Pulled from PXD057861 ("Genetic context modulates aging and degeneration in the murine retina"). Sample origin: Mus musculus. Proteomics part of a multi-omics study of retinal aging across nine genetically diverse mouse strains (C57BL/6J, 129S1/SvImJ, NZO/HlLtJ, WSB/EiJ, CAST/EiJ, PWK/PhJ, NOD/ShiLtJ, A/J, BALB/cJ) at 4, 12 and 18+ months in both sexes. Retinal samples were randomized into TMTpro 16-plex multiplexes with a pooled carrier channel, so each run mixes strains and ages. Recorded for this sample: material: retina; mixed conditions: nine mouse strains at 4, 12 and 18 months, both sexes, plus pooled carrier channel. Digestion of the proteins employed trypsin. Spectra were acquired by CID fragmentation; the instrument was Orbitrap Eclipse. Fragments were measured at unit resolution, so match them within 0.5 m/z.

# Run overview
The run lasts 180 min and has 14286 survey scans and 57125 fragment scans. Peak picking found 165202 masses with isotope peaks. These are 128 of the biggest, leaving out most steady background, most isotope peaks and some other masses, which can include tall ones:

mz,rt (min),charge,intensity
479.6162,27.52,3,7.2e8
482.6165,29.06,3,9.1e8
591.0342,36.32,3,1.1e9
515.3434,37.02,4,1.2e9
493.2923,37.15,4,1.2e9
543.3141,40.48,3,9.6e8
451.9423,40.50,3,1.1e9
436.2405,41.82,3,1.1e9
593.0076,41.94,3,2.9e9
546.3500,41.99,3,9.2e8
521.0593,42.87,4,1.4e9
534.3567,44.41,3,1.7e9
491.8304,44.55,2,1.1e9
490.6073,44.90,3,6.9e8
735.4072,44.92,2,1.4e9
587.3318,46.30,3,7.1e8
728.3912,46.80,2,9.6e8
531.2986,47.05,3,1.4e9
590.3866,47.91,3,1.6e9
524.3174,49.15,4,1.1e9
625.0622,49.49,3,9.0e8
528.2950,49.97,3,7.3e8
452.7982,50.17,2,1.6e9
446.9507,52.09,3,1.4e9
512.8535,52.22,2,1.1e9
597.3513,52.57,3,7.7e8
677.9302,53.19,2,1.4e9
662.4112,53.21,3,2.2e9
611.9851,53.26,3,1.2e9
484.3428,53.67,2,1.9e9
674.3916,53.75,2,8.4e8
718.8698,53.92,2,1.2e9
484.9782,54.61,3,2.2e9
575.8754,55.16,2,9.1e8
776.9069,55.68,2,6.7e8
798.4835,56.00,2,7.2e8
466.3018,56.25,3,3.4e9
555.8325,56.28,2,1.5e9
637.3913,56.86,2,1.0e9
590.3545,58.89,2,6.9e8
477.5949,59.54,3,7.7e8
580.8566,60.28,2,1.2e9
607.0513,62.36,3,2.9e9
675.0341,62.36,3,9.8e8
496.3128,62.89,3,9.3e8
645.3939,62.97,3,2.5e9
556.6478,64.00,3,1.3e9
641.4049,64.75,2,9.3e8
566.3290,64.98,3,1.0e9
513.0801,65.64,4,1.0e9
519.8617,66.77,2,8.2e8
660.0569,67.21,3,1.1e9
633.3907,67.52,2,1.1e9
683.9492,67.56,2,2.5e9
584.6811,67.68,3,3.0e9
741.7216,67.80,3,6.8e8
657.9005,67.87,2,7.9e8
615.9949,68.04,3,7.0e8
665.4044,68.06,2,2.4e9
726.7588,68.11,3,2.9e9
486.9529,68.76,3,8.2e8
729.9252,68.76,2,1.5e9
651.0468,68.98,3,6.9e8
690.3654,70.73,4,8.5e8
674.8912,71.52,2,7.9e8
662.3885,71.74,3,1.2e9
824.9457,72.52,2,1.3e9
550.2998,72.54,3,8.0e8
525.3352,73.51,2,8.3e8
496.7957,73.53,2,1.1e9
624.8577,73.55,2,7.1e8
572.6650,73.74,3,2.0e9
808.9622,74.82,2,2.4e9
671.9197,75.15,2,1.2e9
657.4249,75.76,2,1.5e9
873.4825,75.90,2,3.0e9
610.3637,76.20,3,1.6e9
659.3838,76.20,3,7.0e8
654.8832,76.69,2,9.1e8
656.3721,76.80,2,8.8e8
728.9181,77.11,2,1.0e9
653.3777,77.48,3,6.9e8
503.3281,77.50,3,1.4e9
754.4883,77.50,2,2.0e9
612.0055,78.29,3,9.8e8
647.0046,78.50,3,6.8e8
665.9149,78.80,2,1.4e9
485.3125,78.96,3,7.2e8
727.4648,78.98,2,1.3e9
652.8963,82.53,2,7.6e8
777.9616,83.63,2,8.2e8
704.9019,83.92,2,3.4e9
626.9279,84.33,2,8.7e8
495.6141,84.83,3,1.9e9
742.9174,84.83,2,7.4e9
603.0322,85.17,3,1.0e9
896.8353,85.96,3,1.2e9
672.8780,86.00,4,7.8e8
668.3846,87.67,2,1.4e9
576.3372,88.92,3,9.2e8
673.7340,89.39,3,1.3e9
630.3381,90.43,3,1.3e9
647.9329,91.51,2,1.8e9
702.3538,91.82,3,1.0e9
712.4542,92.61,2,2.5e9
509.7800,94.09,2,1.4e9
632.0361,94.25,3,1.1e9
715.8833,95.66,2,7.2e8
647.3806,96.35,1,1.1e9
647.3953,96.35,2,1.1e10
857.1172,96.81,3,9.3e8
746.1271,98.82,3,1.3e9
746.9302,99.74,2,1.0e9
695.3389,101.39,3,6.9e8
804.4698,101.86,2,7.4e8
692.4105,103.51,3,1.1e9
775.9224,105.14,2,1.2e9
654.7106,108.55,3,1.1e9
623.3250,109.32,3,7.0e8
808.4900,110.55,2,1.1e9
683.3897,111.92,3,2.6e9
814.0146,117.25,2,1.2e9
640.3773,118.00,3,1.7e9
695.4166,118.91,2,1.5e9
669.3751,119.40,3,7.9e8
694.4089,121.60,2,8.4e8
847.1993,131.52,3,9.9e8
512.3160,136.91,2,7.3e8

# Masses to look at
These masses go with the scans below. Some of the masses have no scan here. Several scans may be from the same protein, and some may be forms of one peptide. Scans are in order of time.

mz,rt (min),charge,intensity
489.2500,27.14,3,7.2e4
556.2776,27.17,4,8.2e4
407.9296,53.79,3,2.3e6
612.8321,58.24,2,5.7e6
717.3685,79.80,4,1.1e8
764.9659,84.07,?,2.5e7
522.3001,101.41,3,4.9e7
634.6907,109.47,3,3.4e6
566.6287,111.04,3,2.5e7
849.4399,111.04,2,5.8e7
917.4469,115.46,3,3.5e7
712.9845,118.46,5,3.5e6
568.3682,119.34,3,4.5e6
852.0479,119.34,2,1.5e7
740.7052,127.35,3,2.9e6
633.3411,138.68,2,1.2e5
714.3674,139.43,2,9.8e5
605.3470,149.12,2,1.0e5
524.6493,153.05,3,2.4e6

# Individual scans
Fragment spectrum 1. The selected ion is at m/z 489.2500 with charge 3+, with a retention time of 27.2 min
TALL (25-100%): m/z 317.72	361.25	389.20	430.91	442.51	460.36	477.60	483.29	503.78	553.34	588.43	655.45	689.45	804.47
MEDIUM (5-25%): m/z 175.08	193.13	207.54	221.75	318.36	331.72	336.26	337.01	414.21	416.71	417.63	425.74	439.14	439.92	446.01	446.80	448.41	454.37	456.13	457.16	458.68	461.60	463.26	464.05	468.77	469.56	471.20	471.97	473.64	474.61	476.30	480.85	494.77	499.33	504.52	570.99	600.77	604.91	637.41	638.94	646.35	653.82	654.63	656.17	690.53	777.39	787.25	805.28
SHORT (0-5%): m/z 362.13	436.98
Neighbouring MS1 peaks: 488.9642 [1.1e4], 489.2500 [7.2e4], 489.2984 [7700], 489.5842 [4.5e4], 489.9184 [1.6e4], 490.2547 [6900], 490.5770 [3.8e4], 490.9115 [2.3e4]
Suggested sequence: [TMTpro]-HGYDTQVGER
P(correct): 99%
Source protein: Iron-sulfur clusters transporter ABCB7, mitochondrial (Abcb7, Q61102)
Ions assigned: 361.25 y3, 460.36 y4, 588.43 y5, 689.45 y6, 804.47 y7, 442.51 b1, 221.75 b1^2, 499.33 b2, 331.72 b3^2, 777.39 b4, 389.20 b4^2, 503.78 b6^2, 553.34 b7^2, 646.35 b9^2, 430.91 b5-H2O^2, 637.41 b9-H2O^2, 483.29 precursor-H2O^3, 362.13 y3 13C, 690.53 y6 13C, 805.28 y7 13C

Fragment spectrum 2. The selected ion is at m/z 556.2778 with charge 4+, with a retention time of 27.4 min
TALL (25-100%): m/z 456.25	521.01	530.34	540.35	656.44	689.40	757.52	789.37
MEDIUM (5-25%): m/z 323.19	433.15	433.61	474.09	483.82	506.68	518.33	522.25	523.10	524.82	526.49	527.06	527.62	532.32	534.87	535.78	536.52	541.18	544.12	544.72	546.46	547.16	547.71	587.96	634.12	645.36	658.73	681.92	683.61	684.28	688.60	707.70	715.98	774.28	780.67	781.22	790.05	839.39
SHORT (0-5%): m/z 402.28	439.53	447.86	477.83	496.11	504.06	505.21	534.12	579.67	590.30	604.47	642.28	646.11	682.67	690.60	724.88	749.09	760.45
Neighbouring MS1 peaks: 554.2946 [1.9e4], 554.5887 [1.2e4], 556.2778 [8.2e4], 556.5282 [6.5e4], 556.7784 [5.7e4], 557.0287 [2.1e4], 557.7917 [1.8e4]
Suggested sequence: [TMTpro]-QLVM[Oxidation]NHMHHEDQQVR
P(correct): 98%
Source protein: V-type proton ATPase subunit H (Atp6v1h, Q8BVE3)
Ions assigned: 402.28 y3, 530.34 y4, 774.28 y6, 456.25 y7^2, 590.30 y9^2, 433.15 b1, 546.46 b2, 587.96 b7^2, 656.44 b8^2, 483.82 b9^3, 518.33 a2, 645.36 y5 or b3, 715.98 y11^2 or b9-H2O^2, 789.37 y12^2 or b10^2

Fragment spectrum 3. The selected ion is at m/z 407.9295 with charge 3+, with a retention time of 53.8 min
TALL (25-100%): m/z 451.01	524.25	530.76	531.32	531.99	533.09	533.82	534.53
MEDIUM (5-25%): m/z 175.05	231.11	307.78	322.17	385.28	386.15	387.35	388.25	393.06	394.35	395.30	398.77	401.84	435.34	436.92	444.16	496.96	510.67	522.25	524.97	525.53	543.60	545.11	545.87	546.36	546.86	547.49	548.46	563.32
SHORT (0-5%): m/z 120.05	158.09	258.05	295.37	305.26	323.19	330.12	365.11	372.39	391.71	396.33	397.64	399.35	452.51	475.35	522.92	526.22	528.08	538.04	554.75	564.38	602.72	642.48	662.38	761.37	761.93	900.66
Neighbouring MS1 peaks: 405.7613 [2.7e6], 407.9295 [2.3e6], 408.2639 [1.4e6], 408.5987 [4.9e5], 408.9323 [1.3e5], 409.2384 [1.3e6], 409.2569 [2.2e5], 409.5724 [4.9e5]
Suggested sequence: [TMTpro]-RVVQIFR
P(correct): 99%
Source protein: Potassium voltage-gated channel subfamily B member 1 (Kcnb1, Q03717) (or a close relative)
Ions assigned: 175.05 y1, 322.17 y2, 435.34 y3, 563.32 y4, 662.38 y5, 761.37 y6, 394.35 b4^2, 900.66 b5, 451.01 b5^2, 524.25 b6^2, 158.09 y1-NH3, 120.05 immonium F, 564.38 y4 13C

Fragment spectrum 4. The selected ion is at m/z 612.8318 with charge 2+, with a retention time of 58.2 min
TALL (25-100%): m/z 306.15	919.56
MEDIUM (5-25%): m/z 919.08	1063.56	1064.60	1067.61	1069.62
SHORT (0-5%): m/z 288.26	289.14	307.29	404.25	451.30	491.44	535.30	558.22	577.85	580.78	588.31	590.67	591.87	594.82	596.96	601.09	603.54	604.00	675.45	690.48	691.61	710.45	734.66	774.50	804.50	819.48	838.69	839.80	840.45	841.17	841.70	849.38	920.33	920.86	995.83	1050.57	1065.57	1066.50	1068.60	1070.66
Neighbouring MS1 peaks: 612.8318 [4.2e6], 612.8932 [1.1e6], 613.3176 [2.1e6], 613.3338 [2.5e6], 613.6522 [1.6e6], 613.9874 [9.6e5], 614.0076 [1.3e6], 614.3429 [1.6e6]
Suggested sequence: [TMTpro]-TEGVIDMR
P(correct): 99%
Source protein: Potassium voltage-gated channel subfamily B member 1 (Kcnb1, Q03717)
Ions assigned: 306.15 y2, 690.48 y6, 535.30 b2, 804.50 b5, 919.56 b6, 1050.57 b7, 289.14 y2-NH3, 604.00 precursor-H2O^2

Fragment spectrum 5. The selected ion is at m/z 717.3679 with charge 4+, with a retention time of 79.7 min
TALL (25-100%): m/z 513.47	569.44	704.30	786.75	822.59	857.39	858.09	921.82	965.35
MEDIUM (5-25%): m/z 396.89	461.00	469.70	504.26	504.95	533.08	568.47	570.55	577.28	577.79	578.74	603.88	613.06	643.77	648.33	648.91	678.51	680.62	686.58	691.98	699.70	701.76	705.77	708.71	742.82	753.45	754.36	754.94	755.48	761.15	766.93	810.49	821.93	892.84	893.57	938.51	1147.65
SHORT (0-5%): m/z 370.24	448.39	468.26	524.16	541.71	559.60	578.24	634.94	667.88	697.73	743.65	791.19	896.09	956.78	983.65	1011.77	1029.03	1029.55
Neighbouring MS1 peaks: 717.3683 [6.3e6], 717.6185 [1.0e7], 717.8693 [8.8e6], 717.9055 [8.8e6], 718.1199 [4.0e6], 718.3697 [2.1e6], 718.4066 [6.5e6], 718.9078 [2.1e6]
Suggested sequence: no peptide assigned

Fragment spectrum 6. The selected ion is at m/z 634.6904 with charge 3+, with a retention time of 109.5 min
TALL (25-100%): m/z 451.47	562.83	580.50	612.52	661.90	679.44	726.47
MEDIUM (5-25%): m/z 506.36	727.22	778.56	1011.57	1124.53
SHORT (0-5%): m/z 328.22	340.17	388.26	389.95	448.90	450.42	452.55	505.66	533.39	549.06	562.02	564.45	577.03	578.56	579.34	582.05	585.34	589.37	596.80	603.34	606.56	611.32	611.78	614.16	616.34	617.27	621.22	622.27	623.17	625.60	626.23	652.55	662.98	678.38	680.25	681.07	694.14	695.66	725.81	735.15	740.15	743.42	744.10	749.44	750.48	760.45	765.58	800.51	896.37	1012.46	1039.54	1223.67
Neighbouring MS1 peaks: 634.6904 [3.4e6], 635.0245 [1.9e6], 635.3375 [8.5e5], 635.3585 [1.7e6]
Suggested sequence: [TMTpro]-SIEMMDIVVEK[TMTpro]
P(correct): 99%
Source protein: Potassium voltage-gated channel subfamily B member 1 (Kcnb1, Q03717)
Ions assigned: 451.47 y1, 580.50 y2, 679.44 y3, 778.56 y4, 389.95 y4^2, 765.58 b4, 448.90 b5^2, 1011.57 b6, 506.36 b6^2, 1124.53 b7, 562.83 b7^2, 1223.67 b8, 612.52 b8^2, 661.90 b9^2, 726.47 b10^2, 616.34 b3-H2O, 606.56 a3, 452.55 y1 13C, 680.25 y3 13C, 1012.46 b6 13C

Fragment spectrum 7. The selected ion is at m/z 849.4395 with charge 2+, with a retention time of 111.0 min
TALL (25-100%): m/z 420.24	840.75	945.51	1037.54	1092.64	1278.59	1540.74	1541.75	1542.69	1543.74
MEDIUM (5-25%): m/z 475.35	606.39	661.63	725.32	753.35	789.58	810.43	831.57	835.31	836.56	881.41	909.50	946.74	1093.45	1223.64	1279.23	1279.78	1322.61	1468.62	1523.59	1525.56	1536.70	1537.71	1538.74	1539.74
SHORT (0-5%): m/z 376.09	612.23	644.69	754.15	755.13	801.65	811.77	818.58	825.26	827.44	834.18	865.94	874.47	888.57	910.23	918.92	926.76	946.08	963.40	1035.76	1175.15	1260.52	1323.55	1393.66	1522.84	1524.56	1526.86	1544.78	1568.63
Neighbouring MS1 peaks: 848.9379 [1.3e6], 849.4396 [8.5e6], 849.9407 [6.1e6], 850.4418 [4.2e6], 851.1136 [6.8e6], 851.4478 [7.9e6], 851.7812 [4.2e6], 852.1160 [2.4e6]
Suggested sequence: [TMTpro]-DWFGVQWVSNR
P(correct): 99%
Source protein: Rod outer segment membrane protein 1 (Rom1, P32958)
Ions assigned: 376.09 y3, 475.35 y4, 661.63 y5, 789.58 y6, 888.57 y7, 945.51 y8, 1092.64 y9, 1278.59 y10, 420.24 b1, 606.39 b2, 753.35 b3, 810.43 b4, 909.50 b5, 1037.54 b6, 1223.64 b7, 1322.61 b8, 1523.59 b10, 1260.52 y10-H2O, 725.32 a3, 881.41 a5, 840.75 precursor-H2O^2, 754.15 b3 13C, 1093.45 y9 13C, 1323.55 b8 13C, 1524.56 b10 13C

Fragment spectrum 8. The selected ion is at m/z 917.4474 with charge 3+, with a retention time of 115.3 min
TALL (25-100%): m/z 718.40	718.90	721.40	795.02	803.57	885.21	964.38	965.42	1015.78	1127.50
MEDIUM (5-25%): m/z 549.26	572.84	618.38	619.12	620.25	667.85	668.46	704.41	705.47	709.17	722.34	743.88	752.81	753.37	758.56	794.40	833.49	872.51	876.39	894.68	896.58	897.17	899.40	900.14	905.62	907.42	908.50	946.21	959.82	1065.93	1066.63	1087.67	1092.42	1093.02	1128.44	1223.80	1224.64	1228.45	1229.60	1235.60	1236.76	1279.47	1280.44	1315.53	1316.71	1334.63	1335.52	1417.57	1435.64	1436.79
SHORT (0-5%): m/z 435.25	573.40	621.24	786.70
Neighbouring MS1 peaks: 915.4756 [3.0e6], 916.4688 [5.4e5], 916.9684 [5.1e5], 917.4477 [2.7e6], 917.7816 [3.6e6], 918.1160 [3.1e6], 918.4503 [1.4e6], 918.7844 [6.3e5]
Suggested sequence: [TMTpro]-LVTSPC[Carbamidomethyl]C[Carbamidomethyl]IVTSTYGWTANMER
P(correct): 99%
Source protein: Heat shock protein HSP 90-alpha (Hsp90aa1, P07901)
Ions assigned: 435.25 y3, 549.26 y4, 620.25 y5, 721.40 y6, 907.42 y7, 964.38 y8, 1127.50 y9, 1228.45 y10, 1315.53 y11, 758.56 y13^2, 618.38 b3, 705.47 b4, 1235.60 b8, 1334.63 b9, 667.85 b9^2, 1435.64 b10, 718.40 b10^2, 1015.78 b15^2, 1065.93 b16^2, 704.41 y6-NH3, 803.57 b12-H2O^2, 885.21 b13-H2O^2, 621.24 y5 13C, 722.34 y6 13C, 965.42 y8 13C, 1128.44 y9 13C, 1335.52 b9 13C, 1436.79 b10 13C

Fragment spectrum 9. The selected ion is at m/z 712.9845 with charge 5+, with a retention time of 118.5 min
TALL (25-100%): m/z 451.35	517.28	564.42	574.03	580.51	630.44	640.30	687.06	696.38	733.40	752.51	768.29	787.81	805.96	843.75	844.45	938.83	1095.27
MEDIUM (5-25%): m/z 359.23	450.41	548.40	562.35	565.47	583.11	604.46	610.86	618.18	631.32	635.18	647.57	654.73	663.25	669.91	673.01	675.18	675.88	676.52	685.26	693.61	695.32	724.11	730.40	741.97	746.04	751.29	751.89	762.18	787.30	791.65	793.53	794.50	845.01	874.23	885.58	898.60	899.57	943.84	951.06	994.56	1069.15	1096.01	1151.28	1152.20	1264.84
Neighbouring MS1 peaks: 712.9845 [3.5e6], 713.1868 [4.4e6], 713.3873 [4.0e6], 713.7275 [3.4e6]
Suggested sequence: [TMTpro]-ADLEPESFRPNLSDPSELLLPDQIEK[TMTpro]
P(correct): 99%
Source protein: Oxidation resistance protein 1 (Oxr1, Q4KMM3)
Ions assigned: 451.35 y1, 580.51 y2, 693.61 y3, 517.28 y6^2, 574.03 y7^2, 630.44 y8^2, 687.06 y9^2, 843.75 y12^2, 604.46 b3, 733.40 b4, 724.11 b10^2, 938.83 b14^2, 1095.27 b17^2, 1264.84 b20^2, 562.35 y2-H2O, 676.52 y3-NH3

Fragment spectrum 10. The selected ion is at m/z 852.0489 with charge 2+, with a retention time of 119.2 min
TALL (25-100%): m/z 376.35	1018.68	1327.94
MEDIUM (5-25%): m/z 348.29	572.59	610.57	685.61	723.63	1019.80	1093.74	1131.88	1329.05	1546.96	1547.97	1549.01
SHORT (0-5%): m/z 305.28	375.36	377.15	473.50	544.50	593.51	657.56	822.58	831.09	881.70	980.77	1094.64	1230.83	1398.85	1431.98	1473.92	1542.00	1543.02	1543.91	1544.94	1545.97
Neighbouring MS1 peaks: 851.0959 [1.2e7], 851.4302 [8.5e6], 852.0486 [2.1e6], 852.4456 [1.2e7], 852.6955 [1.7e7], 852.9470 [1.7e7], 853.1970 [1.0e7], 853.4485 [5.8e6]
Suggested sequence: [TMTpro]-APVLPVVLPLQPR
P(correct): 99%
Source protein: Rod outer segment membrane protein 1 (Rom1, P32958)
Ions assigned: 610.57 y5, 723.63 y6, 822.58 y7, 1018.68 y9, 1131.88 y10, 1327.94 y12, 376.35 b1, 473.50 b2, 572.59 b3, 685.61 b4, 881.70 b6, 980.77 b7, 1093.74 b8, 1431.98 b11, 593.51 y5-NH3, 348.29 a1, 544.50 a3, 657.56 a4, 377.15 b1 13C, 1019.80 y9 13C, 1094.64 b8 13C, 1329.05 y12 13C

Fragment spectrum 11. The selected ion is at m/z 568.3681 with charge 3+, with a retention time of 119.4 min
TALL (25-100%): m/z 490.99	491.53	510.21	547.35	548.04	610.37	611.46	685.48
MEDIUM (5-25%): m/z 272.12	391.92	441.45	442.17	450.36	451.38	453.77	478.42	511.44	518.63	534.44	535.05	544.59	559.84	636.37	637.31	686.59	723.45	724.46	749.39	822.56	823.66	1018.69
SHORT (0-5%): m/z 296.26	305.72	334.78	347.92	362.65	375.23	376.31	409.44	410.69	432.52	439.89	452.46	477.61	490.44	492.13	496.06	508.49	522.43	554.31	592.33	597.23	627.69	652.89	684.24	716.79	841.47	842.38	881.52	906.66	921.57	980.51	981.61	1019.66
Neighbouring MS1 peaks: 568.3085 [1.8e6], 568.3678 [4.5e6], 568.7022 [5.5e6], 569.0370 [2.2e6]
Same neutral mass as scan 10, in a different charge state and at about the same time. The peaks in common include scan 10's b1, b4, b6, y5, y6, y7 and y9.
Suggested sequence: [TMTpro]-APVLPVVLPLQPR
P(correct): 99%
Source protein: Rod outer segment membrane protein 1 (Rom1, P32958)
Ions assigned: 272.12 y2, 610.37 y5, 723.45 y6, 822.56 y7, 921.57 y8, 1018.69 y9, 510.21 y9^2, 376.31 b1, 685.48 b4, 391.92 b5^2, 881.52 b6, 441.45 b6^2, 490.99 b7^2, 547.35 b8^2, 592.33 y5-H2O, 686.59 b4 13C, 724.46 y6 13C, 823.66 y7 13C, 1019.66 y9 13C

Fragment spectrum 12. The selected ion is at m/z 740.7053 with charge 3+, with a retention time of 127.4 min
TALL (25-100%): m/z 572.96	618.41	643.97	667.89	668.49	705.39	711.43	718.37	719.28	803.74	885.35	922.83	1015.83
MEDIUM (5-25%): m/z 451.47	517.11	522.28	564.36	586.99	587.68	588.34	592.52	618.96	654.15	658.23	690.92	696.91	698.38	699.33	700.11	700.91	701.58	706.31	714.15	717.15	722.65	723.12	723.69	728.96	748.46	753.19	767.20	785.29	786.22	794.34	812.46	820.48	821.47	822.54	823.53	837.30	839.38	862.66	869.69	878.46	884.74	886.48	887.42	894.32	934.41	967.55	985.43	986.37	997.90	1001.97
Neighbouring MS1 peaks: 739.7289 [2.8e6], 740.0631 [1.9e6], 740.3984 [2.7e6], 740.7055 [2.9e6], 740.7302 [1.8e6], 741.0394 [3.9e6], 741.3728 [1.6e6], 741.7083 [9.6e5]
Relative to scan 8, this peptide measures about 530.23 Da lighter. Shared peaks include scan 8's b4, b9^2, b10^2 and b15^2. Shifted by that mass: that scan's y10 to 698.38 (y6 here), y11 to 785.29 (y7 here).
Suggested sequence: [TMTpro]-LVTSPC[Carbamidomethyl]C[Carbamidomethyl]IVTSTYGWTA
P(correct): 90%
Source protein: Heat shock protein HSP 90-alpha (Hsp90aa1, P07901)
Ions assigned: 698.38 y6, 785.29 y7, 985.43 y9, 705.39 b4, 667.89 b9^2, 718.37 b10^2, 812.46 b12^2, 922.83 b14^2, 1015.83 b15^2, 618.41 b3 or b8^2, 706.31 b4 13C, 786.22 y7 13C, 986.37 y9 13C

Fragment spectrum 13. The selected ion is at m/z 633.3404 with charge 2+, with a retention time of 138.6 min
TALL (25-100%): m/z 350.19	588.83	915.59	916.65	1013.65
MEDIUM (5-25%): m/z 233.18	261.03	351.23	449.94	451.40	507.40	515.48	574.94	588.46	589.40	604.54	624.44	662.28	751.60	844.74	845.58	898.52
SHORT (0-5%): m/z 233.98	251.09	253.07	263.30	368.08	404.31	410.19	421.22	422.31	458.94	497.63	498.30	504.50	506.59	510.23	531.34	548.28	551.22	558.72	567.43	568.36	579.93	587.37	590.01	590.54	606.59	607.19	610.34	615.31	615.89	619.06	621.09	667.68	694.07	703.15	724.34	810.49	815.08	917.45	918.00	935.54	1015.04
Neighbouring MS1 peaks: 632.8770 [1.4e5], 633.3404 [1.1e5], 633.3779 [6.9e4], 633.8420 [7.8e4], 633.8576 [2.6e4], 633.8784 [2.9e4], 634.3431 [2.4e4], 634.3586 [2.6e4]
Suggested sequence: [TMTpro]-VSIFFDYA
P(correct): 99%
Source protein: V-type proton ATPase subunit H (Atp6v1h, Q8BVE3)
Ions assigned: 253.07 y2, 368.08 y3, 662.28 y5, 404.31 b1, 604.54 b3, 751.60 b4, 898.52 b5, 1013.65 b6, 350.19 y3-H2O, 624.44 precursor-H2O^2

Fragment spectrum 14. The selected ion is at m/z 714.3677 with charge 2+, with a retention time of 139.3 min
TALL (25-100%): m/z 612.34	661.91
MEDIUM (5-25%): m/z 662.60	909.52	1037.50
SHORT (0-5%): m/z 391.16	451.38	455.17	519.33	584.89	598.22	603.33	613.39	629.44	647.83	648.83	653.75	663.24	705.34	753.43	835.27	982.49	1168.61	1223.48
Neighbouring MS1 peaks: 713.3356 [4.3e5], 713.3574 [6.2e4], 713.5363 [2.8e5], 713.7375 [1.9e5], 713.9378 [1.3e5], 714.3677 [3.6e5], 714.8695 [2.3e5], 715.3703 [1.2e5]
Against scan 7, this peptide measures about 270.14 Da lighter. Recurring here: scan 7's b3, b5, b6 and b7. Shifted by that mass: that scan's y5 to 391.16 (y3 here), y6 to 519.33 (y4 here).
Suggested sequence: [TMTpro]-DWFGVQWVS
P(correct): 90%
Source protein: Rod outer segment membrane protein 1 (Rom1, P32958)
Ions assigned: 391.16 y3, 519.33 y4, 753.43 b3, 909.52 b5, 1037.50 b6, 1223.48 b7, 705.34 precursor-H2O^2

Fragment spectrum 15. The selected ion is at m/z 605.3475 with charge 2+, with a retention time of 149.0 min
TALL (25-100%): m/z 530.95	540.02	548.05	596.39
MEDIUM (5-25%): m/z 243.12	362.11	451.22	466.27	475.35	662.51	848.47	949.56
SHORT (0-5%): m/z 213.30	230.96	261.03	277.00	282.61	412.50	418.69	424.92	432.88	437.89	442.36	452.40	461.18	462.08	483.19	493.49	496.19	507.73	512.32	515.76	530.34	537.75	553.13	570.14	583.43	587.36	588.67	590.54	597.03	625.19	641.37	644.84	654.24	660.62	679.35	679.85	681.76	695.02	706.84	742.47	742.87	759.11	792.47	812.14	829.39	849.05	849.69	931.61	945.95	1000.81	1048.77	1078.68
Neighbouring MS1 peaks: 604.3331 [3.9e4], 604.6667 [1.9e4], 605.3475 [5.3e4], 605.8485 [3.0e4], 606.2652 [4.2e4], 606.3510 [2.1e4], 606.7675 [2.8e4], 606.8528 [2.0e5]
Suggested sequence: [TMTpro]-ILMWTEL
P(correct): 99%
Source protein: NADH dehydrogenase [ubiquinone] iron-sulfur protein 8, mitochondrial (Ndufs8, Q8K3J1)
Ions assigned: 261.03 y2, 362.11 y3, 548.05 y4, 679.35 y5, 792.47 y6, 530.95 b2, 662.51 b3, 848.47 b4, 949.56 b5, 1078.68 b6, 243.12 y2-H2O, 530.34 y4-H2O, 596.39 precursor-H2O^2

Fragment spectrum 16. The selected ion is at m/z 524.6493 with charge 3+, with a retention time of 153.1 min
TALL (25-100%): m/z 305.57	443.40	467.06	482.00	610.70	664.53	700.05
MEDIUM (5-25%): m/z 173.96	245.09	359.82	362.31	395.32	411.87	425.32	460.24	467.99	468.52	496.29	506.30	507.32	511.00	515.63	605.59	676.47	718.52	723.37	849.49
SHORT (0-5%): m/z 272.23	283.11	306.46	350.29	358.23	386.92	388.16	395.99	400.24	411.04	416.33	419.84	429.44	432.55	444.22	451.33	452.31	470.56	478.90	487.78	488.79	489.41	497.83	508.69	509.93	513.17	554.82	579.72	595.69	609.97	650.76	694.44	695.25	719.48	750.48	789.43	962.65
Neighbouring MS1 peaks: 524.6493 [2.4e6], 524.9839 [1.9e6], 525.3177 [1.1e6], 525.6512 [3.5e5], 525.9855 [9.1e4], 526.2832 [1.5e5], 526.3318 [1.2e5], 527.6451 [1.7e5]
Compared with scan 11, the neutral mass is about 131.16 Da lighter. Shared peaks include scan 11's y2, y5, y6 and y9^2. Moved by the same mass, divided by the ion's charge: scan 11's b1 to 245.09 (b2 here), b6 to 750.48 (b7 here), b7^2 to 425.32 (b8^2 here), b8^2 to 482.00 (b9^2 here).
Suggested sequence: [Acetyl]-MAPVLPVVLPLQPR
P(correct): 99%
Source protein: Rod outer segment membrane protein 1 (Rom1, P32958)
Ions assigned: 272.23 y2, 400.24 y3, 513.17 y4, 610.70 y5, 305.57 y5^2, 723.37 y6, 362.31 y6^2, 411.87 y7^2, 509.93 y9^2, 664.53 y12^2, 700.05 y13^2, 173.96 b1, 245.09 b2, 750.48 b7, 849.49 b8, 425.32 b8^2, 962.65 b9, 482.00 b9^2, 496.29 y4-NH3

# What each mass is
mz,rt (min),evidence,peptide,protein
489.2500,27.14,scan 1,[TMTpro]-HGYDTQVGER,Abcb7
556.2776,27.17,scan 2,[TMTpro]-QLVM[Oxidation]NHMHHEDQQVR,Atp6v1h
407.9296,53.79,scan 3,[TMTpro]-RVVQIFR,Kcnb1 (or a close relative)
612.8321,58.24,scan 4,[TMTpro]-TEGVIDMR,Kcnb1
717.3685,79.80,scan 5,not assigned,-
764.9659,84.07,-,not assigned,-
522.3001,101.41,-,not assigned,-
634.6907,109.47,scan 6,[TMTpro]-SIEMMDIVVEK[TMTpro],Kcnb1
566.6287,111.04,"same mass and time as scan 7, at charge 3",[TMTpro]-DWFGVQWVSNR,Rom1
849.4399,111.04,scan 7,[TMTpro]-DWFGVQWVSNR,Rom1
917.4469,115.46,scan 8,[TMTpro]-LVTSPC[Carbamidomethyl]C[Carbamidomethyl]IVTSTYGWTANMER,Hsp90aa1
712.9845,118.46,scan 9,[TMTpro]-ADLEPESFRPNLSDPSELLLPDQIEK[TMTpro],Oxr1
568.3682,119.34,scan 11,[TMTpro]-APVLPVVLPLQPR,Rom1
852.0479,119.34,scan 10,[TMTpro]-APVLPVVLPLQPR,Rom1
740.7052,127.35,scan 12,[TMTpro]-LVTSPC[Carbamidomethyl]C[Carbamidomethyl]IVTSTYGWTA,Hsp90aa1
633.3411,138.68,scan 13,[TMTpro]-VSIFFDYA,Atp6v1h
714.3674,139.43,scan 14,[TMTpro]-DWFGVQWVS,Rom1
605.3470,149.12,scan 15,[TMTpro]-ILMWTEL,Ndufs8
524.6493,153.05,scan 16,[Acetyl]-MAPVLPVVLPLQPR,Rom1

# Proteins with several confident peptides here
- Scans 2 and 13: 2 peptides of V-type proton ATPase subunit H (Atp6v1h, Q8BVE3). These scans cover residues 108-115 and 435-449 of its 483 residues.
- Scans 3, 4 and 6: 3 peptides of Potassium voltage-gated channel subfamily B member 1 (Kcnb1, Q03717). These scans cover residues 294-300, 457-467 and 576-583 of its 857 residues. 1 of the peptides could also come from a close relative.
- Scans 7, 10, 11, 14 and 16: 4 peptides of Rod outer segment membrane protein 1 (Rom1, P32958). These scans cover residues 1-14 and 176-186 of its 351 residues.
- Scans 8 and 12: 2 peptides of Heat shock protein HSP 90-alpha (Hsp90aa1, P07901). These scans cover residues 593-613 of its 733 residues.